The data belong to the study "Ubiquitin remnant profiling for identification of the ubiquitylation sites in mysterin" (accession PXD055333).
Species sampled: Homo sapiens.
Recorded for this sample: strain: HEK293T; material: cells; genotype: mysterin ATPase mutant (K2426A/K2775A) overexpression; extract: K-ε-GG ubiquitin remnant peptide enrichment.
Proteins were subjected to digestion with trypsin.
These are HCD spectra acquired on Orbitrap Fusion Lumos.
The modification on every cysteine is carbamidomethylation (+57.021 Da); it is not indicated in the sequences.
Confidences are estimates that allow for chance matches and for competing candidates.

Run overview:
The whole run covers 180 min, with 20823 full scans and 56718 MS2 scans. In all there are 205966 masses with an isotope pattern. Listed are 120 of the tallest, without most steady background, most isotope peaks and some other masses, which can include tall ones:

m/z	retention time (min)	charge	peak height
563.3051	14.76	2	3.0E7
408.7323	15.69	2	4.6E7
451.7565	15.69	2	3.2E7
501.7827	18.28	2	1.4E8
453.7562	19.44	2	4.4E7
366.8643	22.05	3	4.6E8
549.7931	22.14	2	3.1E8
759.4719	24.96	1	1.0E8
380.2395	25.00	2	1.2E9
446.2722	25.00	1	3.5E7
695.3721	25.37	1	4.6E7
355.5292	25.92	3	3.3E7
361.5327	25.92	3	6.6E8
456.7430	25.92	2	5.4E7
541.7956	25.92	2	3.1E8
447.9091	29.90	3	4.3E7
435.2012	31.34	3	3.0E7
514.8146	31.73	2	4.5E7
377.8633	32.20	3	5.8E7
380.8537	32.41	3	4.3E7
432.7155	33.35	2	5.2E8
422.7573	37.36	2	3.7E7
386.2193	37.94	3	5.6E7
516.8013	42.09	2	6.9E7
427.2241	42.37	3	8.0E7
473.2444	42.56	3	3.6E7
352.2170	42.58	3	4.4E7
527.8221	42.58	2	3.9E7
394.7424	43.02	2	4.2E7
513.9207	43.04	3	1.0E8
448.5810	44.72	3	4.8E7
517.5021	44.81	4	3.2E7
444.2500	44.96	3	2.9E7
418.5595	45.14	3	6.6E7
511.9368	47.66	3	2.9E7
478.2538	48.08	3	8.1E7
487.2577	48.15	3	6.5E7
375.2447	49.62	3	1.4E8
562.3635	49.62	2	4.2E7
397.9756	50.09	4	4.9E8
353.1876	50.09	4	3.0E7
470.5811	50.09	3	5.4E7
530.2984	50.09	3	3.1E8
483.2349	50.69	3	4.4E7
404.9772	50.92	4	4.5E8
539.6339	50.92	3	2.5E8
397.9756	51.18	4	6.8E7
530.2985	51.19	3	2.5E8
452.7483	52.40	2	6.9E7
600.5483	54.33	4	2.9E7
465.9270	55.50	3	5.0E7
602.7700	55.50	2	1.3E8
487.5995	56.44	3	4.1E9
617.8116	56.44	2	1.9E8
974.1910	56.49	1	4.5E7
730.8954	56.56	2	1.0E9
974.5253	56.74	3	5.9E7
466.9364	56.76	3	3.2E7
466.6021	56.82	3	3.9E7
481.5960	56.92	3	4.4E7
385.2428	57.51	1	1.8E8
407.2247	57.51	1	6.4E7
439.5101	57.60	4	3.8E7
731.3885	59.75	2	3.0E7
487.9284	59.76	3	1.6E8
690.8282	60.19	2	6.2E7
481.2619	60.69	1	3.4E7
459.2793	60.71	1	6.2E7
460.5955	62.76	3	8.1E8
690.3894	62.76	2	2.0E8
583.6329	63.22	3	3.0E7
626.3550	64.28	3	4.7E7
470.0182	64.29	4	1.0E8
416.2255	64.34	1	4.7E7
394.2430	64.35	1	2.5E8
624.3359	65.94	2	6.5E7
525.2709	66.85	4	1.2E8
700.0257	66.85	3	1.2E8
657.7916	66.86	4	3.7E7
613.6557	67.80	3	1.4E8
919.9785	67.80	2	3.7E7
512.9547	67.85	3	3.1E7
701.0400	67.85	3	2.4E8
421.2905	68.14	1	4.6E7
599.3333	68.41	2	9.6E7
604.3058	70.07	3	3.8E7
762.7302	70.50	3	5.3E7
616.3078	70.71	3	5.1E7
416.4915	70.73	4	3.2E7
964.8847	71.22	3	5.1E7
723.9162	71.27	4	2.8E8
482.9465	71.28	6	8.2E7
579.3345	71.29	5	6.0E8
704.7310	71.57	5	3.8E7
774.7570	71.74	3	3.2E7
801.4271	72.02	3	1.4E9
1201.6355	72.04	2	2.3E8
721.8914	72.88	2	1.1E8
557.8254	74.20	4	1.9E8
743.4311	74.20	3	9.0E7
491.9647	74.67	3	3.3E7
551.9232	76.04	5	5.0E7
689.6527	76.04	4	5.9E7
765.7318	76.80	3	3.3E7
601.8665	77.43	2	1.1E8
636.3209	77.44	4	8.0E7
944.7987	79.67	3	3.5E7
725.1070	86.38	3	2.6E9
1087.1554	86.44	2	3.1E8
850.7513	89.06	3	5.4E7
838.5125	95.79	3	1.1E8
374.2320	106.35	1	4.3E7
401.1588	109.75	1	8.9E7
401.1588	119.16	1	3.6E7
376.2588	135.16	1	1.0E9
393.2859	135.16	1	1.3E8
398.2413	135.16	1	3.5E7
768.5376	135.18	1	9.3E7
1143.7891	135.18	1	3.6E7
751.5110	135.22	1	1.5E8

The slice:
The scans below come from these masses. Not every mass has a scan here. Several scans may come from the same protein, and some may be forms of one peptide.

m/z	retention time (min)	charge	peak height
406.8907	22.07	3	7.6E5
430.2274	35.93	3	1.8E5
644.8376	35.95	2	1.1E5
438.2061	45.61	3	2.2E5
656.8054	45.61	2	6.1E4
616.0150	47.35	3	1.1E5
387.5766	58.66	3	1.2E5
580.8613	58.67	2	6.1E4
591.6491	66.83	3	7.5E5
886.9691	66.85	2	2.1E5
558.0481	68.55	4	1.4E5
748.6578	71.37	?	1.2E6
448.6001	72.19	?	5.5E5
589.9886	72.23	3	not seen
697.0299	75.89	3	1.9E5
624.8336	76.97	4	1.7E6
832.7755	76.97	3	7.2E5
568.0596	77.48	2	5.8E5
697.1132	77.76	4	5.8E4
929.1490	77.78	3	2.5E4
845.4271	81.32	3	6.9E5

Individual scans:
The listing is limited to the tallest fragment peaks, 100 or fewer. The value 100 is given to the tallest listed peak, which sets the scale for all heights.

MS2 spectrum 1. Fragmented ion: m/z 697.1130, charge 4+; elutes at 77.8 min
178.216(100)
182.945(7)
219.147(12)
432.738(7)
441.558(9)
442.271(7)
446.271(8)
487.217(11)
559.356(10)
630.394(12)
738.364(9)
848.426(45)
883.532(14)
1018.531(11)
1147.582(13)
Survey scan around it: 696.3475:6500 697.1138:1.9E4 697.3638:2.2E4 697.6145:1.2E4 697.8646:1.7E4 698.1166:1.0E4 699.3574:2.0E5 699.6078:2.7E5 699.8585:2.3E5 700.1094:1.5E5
Annotation:
ion	m/z
y9(2+)	442.27
y4	446.27
y5	559.36
y6	630.39
y9	883.53
Possible peptides:
* AQTVDTEIAK[GG]HCAYSLPGVALTLGR - 0.60
* something unlisted - 0.40

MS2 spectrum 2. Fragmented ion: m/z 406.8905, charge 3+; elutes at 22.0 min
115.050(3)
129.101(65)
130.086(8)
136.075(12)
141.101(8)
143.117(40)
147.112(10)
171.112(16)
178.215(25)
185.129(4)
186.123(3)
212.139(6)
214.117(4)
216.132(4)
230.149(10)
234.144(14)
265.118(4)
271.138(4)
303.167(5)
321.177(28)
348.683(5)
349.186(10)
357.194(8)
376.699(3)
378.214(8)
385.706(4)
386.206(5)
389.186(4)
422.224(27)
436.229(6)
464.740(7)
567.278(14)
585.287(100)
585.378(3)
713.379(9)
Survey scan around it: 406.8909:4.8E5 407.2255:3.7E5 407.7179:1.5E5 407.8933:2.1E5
Annotation: no ion series assigned
Possible peptides: no confident match

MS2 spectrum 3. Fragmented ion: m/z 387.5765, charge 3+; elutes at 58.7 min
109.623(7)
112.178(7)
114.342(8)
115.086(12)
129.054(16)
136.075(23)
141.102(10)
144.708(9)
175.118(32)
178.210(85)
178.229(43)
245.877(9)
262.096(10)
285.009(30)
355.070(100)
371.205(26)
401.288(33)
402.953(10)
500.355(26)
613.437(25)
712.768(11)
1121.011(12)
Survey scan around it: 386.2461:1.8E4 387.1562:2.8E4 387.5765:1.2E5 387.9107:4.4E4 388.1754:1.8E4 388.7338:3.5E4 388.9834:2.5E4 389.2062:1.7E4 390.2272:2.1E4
Annotation:
ion	m/z
a2	115.09
imm. Y	136.08
y1	175.12
y3	401.29
y4	500.36
y5	613.44
Possible peptides:
* AAYK[GG]LVLIR - 0.99

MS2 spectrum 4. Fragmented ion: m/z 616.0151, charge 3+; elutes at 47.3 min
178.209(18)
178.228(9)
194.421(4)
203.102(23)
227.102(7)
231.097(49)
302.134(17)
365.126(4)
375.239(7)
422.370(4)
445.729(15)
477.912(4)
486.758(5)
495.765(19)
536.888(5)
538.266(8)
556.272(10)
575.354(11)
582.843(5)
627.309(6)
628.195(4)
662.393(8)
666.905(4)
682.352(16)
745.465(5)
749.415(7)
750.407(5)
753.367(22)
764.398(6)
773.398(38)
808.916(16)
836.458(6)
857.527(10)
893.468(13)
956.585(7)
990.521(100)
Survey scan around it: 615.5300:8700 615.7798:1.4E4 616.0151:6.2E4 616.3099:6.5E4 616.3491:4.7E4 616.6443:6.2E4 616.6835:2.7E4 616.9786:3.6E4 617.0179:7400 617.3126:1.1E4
Annotation:
ion	m/z
b8(2+)	445.73
b9-NH3(2+)	486.76
y9(2+)	582.84
b6	682.35
y14-H2O(2+)	836.46
y6	857.53
y7	956.59
Possible peptides:
* RIEPADAHVLQK[GG]NLK - 0.50
* RIEPADAHVLQKNLK[GG] - 0.05
* something unlisted - 0.45
Too few site-determining ions to place the modification firmly.

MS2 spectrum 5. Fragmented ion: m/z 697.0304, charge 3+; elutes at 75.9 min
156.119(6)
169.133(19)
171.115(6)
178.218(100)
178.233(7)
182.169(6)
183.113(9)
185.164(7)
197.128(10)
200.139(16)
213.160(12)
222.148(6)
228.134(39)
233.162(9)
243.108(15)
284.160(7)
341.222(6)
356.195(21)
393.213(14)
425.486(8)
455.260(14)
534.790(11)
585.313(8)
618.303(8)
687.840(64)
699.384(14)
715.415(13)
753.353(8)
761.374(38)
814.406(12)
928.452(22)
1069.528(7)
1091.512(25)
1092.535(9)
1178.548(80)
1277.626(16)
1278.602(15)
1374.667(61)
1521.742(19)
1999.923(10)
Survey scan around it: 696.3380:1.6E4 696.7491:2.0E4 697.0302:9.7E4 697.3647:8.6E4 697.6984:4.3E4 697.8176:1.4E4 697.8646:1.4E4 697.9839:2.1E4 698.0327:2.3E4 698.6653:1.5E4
Annotation:
ion	m/z
internal-PV-CO	169.13
internal-VI-CO	185.16
internal-PV	197.13
a2	200.14
internal-VI	213.16
b2	228.13
internal-NQ	243.11
internal-PVS	284.16
b3	356.20
b4	455.26
y10(2+)	687.84
y4	699.38
b6	715.42
y11(2+)	761.37
y5	814.41
y6	928.45
y7	1091.51
y8	1178.55
y9	1277.63
y10	1374.67
y11	1521.74
Possible peptides:
* LNQVIFPVSYNDK[GG]FYK - 0.85
* LNQVIFPVSYNDKFYK[GG] - 0.10
Too few site-determining ions to place the modification firmly.

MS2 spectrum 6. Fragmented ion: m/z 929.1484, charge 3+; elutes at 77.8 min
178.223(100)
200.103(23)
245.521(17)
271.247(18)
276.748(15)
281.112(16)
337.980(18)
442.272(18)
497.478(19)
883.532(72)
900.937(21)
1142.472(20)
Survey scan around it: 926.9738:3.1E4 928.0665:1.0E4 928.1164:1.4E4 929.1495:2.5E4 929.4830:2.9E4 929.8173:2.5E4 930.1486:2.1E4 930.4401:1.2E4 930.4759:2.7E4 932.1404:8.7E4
Annotation:
ion	m/z
b2	200.10
y9(2+)	442.27
y9	883.53
Possible peptides:
* AQTVDTEIAK[GG]HCAYSLPGVALTLGR - 0.60
* something unlisted - 0.40

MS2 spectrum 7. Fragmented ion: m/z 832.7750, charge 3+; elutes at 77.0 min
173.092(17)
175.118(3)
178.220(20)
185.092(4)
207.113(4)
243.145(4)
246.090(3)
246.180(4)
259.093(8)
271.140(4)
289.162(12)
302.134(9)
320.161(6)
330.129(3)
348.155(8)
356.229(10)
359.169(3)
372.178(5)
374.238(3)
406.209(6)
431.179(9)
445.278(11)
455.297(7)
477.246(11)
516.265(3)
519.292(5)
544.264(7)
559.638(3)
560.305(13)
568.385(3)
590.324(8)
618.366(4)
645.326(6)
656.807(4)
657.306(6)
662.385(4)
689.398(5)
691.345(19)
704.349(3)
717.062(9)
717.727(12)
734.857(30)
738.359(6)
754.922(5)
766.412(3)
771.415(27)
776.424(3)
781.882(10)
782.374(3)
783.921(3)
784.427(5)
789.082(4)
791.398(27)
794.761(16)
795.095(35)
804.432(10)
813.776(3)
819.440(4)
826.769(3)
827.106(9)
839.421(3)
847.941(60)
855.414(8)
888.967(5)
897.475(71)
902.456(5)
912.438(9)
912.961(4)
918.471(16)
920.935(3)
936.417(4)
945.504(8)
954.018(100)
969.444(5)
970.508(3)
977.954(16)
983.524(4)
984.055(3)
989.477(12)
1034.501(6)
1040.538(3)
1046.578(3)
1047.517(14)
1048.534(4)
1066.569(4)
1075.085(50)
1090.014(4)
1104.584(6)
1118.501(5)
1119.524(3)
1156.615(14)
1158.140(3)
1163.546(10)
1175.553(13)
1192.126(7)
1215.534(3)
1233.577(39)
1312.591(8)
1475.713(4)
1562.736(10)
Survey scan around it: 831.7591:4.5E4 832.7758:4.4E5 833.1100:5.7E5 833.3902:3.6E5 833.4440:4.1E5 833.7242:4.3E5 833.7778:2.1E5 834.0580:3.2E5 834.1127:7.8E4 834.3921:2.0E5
Annotation:
ion	m/z
y1	175.12
b2	185.09
y2	289.16
a3	320.16
b3	348.16
internal-K[GG]L	356.23
internal-YK[GG]	406.21
internal-K[GG]LV	455.30
internal-AYK[GG]	477.25
internal-YK[GG]L	519.29
internal-K[GG]LVL	568.39
internal-YK[GG]LV	618.37
y5	645.33
y11(2+)	656.81
y11(2+) isotope	657.31
y17(3+)	717.06
y12(2+)	734.86
y18(3+)	771.42
b6-H2O	784.43
y13(2+)	791.40
y19(3+)	795.10
precursor-H2O(3+)	826.77
precursor-NH3(3+)	827.11
y14-NH3(2+)	839.42
y14(2+)	847.94
y15-NH3(2+)	888.97
y15(2+)	897.48
y7	902.46
y16-NH3(2+)	945.50
y16(2+)	954.02
b16(2+)	983.52
y8	989.48
y17-NH3(2+)	1066.57
y17(2+)	1075.09
b18(2+)	1104.58
y18(2+)	1156.62
y10	1175.55
y19(2+)	1192.13
y11	1312.59
Possible peptides:
* [Acetyl]-AAYK[GG]LVLIRHGESAWNLENR - 0.99

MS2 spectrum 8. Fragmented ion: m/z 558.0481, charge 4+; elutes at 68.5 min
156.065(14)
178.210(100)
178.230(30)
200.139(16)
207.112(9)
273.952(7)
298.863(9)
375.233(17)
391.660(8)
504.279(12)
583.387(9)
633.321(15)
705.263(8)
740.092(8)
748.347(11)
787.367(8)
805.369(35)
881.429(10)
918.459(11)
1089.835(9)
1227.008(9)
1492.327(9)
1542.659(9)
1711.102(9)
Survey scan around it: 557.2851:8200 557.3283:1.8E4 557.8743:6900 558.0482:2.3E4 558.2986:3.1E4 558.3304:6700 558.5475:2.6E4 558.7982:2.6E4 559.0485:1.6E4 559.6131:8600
Annotation:
ion	m/z
a2	200.14
y3	375.23
y4	504.28
y5	633.32
y6	748.35
y7	805.37
y8	918.46
Possible peptides:
* NLK[GG]PIKPMQFLGDEETVR - 0.45
* NLKPIK[GG]PMQFLGDEETVR - 0.45
Too few site-determining ions to place the modification firmly.

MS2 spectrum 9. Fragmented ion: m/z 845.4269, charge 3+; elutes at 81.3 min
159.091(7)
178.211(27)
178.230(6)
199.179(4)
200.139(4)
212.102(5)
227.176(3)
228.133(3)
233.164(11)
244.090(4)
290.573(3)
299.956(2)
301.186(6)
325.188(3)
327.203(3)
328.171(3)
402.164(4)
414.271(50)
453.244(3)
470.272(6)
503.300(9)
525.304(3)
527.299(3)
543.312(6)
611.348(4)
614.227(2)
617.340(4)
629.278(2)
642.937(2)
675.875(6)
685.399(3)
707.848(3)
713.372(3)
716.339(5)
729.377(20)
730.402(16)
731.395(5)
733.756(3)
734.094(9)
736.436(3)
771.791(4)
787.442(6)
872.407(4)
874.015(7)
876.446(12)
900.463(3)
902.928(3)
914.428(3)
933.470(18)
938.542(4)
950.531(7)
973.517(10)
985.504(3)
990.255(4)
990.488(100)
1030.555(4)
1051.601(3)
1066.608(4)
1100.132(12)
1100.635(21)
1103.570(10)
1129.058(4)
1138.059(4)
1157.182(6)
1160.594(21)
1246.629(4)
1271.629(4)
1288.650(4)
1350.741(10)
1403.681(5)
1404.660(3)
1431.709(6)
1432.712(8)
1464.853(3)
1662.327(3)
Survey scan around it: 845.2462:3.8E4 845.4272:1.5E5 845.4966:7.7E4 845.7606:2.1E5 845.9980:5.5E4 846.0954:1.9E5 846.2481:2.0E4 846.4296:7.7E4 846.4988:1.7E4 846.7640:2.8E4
Annotation:
ion	m/z
imm. W	159.09
internal-NI-CO	200.14
internal-NI	228.13
a2	233.16
y6-NH3(2+)	328.17
internal-GTDQ	402.16
y4	414.27
internal-LK[GG]N	470.27
b3	503.30
y5-H2O	525.30
y5	543.31
b4	617.34
b12-NH3(2+)	707.85
y7	729.38
b6	787.44
y8	876.45
y18(2+)	902.93
y9	933.47
b7	973.52
y10	990.49
b8	1030.56
y11	1103.57
b21(2+)	1138.06
y12	1160.59
b10	1246.63
y13-NH3	1271.63
y13	1288.65
y14	1403.68
b12	1431.71
b12 isotope	1432.71
Possible peptides:
* FLK[GG]NIGWGTDQGIGGFGEEPGIK - 0.99

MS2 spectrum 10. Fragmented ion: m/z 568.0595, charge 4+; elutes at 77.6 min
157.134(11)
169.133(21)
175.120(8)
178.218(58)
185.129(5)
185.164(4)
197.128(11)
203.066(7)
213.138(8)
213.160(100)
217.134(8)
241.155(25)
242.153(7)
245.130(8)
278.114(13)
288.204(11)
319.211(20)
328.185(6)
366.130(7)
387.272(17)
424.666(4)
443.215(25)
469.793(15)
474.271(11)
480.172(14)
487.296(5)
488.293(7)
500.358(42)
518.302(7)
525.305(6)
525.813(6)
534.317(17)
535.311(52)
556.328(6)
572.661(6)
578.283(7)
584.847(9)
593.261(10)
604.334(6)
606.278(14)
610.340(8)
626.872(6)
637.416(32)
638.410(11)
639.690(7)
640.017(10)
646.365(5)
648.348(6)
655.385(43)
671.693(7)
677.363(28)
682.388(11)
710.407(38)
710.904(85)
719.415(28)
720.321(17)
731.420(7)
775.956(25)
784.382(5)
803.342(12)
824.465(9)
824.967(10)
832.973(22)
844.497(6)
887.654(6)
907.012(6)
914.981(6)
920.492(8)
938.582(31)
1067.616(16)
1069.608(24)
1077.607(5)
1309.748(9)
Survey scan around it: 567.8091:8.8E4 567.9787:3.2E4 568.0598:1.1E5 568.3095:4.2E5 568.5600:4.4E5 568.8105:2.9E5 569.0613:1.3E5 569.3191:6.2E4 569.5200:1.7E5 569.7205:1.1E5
Annotation:
ion	m/z
a2	157.13
y1	175.12
b2	185.13
y8(2+)	535.31
y9(2+)	584.85
y5	731.42
y6	844.50
y14(2+)	920.49
y8	1069.61
Possible peptides:
* ALPFWNEEIVPQIKEGK[GG]R picked at isotope +1 - 0.70
* ALPFWNEEIVPQIK[GG]EGKR picked at isotope +1 - 0.20
Too few site-determining ions to place the modification firmly.

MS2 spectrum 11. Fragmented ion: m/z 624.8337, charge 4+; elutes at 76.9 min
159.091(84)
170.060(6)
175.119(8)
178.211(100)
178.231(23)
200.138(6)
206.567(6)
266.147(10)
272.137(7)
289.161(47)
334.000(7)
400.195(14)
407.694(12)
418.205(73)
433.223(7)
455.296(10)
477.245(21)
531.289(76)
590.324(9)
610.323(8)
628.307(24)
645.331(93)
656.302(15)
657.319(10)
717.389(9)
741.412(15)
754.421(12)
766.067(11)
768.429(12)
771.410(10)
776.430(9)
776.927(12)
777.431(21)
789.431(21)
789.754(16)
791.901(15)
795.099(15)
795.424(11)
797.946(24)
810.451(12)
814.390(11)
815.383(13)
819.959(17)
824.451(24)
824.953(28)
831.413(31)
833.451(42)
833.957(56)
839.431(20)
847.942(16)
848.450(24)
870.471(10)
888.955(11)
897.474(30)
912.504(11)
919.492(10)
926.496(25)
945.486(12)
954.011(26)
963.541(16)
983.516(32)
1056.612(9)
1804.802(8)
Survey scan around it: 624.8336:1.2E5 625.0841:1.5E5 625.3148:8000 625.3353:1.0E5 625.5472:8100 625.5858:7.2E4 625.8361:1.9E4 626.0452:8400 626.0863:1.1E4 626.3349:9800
Same neutral mass as scan 7, at another charge and at about the same time. The peaks in common include scan 7's y1, y2, y5, y14(2+), y15(2+), y16(2+), y18(3+) and y19(3+).
Annotation:
ion	m/z
imm. W	159.09
y1	175.12
y4(2+)	266.15
y2-NH3	272.14
y2	289.16
y3-H2O	400.20
y6-NH3(2+)	407.69
y3	418.21
internal-K[GG]LV	455.30
internal-AYK[GG]	477.25
y4	531.29
y5-NH3	628.31
y5	645.33
b12(2+)	754.42
y18(3+)	771.41
b13-NH3(2+)	789.43
y19(3+)	795.10
b13(2+)	797.95
y6-NH3	814.39
b14-H2O(2+)	824.45
b14-NH3(2+)	824.95
y6	831.41
b14(2+)	833.45
b14(2+) isotope	833.96
y14-NH3(2+)	839.43
y14(2+)	847.94
y14(2+) isotope	848.45
y15-NH3(2+)	888.96
y15(2+)	897.47
b15(2+)	926.50
y16(2+)	954.01
b16(2+)	983.52
Possible peptides:
* [Acetyl]-AAYK[GG]LVLIRHGESAWNLENR - 0.99

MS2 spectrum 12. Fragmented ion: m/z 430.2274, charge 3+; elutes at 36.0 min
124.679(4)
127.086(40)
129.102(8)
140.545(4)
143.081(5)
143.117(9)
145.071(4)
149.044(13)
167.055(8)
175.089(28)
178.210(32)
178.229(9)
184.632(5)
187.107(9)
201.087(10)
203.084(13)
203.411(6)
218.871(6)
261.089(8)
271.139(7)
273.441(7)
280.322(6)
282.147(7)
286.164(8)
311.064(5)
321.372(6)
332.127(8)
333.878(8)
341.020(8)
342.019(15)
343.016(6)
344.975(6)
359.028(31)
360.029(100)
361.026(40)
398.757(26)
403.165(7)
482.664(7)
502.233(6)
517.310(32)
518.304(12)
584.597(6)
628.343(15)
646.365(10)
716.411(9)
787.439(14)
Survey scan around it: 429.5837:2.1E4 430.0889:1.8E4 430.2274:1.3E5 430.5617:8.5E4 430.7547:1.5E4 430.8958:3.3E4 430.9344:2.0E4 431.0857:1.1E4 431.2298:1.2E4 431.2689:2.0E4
Annotation:
ion	m/z
y1-H2O	129.10
a2	175.09
b2	203.08
internal-AAQ	271.14
b3	332.13
b4	403.17
b5	502.23
y4	517.31
y5-NH3	628.34
y6	716.41
y7	787.44
Possible peptides:
* AMEAVAAQGK[GG]AK - 0.95
* AMEAVAAQGKAK[GG] - 0.05
Too few site-determining ions to place the modification firmly.

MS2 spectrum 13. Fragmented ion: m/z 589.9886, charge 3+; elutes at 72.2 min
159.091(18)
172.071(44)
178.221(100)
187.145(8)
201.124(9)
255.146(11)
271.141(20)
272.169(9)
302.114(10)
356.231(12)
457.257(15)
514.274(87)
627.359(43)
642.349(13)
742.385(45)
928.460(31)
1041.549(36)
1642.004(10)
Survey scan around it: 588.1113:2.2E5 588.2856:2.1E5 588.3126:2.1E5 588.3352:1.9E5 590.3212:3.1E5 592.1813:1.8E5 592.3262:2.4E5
Annotation:
ion	m/z
imm. W	159.09
b2	172.07
internal-VT	201.12
y2-NH3	255.15
b3	271.14
y2	272.17
internal-WD	302.11
internal-IK[GG]	356.23
y4	457.26
y5	514.27
y6	627.36
y10(2+)	642.35
y7	742.39
y8	928.46
y9	1041.55
Possible peptides:
* GNVTIK[GG]LWDIGGQPR - 0.50
* GNVTIK[GG]IWDIGGQPR - 0.50
I/L variants: identical fragment masses.

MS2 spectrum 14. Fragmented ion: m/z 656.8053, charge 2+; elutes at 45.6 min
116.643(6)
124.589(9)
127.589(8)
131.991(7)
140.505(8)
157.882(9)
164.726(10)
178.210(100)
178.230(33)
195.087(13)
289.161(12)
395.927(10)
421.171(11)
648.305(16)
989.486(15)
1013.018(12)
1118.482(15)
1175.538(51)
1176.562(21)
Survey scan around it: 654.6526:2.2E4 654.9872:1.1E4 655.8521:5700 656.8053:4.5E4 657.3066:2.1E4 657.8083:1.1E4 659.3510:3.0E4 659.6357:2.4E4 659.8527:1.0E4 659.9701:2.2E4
Compared with scan 7, this peptide measures about 1183.71 Da lighter. The peaks in common include scan 7's y2, y8 and y10.
Annotation:
ion	m/z
b2	195.09
y2	289.16
precursor-NH3(2+)	648.31
y8	989.49
y10	1175.54
Possible peptides:
* HGESAWNLENR - 0.90

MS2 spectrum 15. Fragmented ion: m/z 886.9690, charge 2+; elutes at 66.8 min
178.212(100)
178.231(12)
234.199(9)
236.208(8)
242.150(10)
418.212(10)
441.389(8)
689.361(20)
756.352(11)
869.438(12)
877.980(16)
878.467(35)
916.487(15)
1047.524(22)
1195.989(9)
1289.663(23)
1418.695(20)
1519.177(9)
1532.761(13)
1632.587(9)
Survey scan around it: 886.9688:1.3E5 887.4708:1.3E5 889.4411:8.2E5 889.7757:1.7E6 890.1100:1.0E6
Annotation:
ion	m/z
b2	242.15
y3	418.21
y6	689.36
precursor-NH3(2+)	878.47
y8	916.49
y9	1047.52
y10	1289.66
y11	1418.70
Possible peptides:
* QLIEK[GG]MNLSAIQDR - 0.99

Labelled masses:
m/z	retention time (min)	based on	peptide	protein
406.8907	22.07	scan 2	unknown	-
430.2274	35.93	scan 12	AMEAVAAQGK[GG]AK (site uncertain)	PGAM1 (or a close relative)
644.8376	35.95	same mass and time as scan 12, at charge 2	AMEAVAAQGK[GG]AK (site uncertain)	PGAM1 (or a close relative)
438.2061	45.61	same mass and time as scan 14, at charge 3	HGESAWNLENR	PGAM1
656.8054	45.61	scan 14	HGESAWNLENR	PGAM1
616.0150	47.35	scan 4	RIEPADAHVLQK[GG]NLK (uncertain)	NAA50, if the peptide is right
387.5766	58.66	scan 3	AAYK[GG]LVLIR	PGAM1 (or a close relative)
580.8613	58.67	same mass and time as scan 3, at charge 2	AAYK[GG]LVLIR	PGAM1 (or a close relative)
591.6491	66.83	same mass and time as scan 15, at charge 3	QLIEK[GG]MNLSAIQDR	ARL8B
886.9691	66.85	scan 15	QLIEK[GG]MNLSAIQDR	ARL8B
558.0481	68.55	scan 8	NLK[GG]PIKPMQFLGDEETVR (site uncertain)	PGAM1
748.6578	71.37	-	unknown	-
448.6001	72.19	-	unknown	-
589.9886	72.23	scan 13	GNVTIK[GG]LWDIGGQPR (I or L uncertain)	ARL8B (or a close relative)
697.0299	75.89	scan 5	LNQVIFPVSYNDK[GG]FYK (site uncertain)	NAA50
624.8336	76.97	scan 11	[Acetyl]-AAYK[GG]LVLIRHGESAWNLENR	PGAM1
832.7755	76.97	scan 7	[Acetyl]-AAYK[GG]LVLIRHGESAWNLENR	PGAM1
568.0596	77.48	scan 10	ALPFWNEEIVPQIKEGK[GG]R picked at isotope +1 (site uncertain)	PGAM1 (or a close relative)
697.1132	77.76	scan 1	AQTVDTEIAK[GG]HCAYSLPGVALTLGR (uncertain)	PPP4R1, if the peptide is right
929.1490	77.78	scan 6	AQTVDTEIAK[GG]HCAYSLPGVALTLGR (uncertain)	PPP4R1, if the peptide is right
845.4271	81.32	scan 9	FLK[GG]NIGWGTDQGIGGFGEEPGIK	IER3IP1

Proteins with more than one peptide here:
- Scans 3, 7, 8, 10, 11, 12 and 14: 6 peptides of Phosphoglycerate mutase 1 (PGAM1, P18669). These scans cover residues 2-21, 163-180, 223-240 and 242-253 of its 254 residues. 3 of the peptides could also come from a close relative.
- Scans 13 and 15: 2 peptides of ADP-ribosylation factor-like protein 8B (ARL8B, Q9NVJ2). These scans cover residues 63-77 and 142-155 of its 186 residues. 1 of the peptides could also come from a close relative.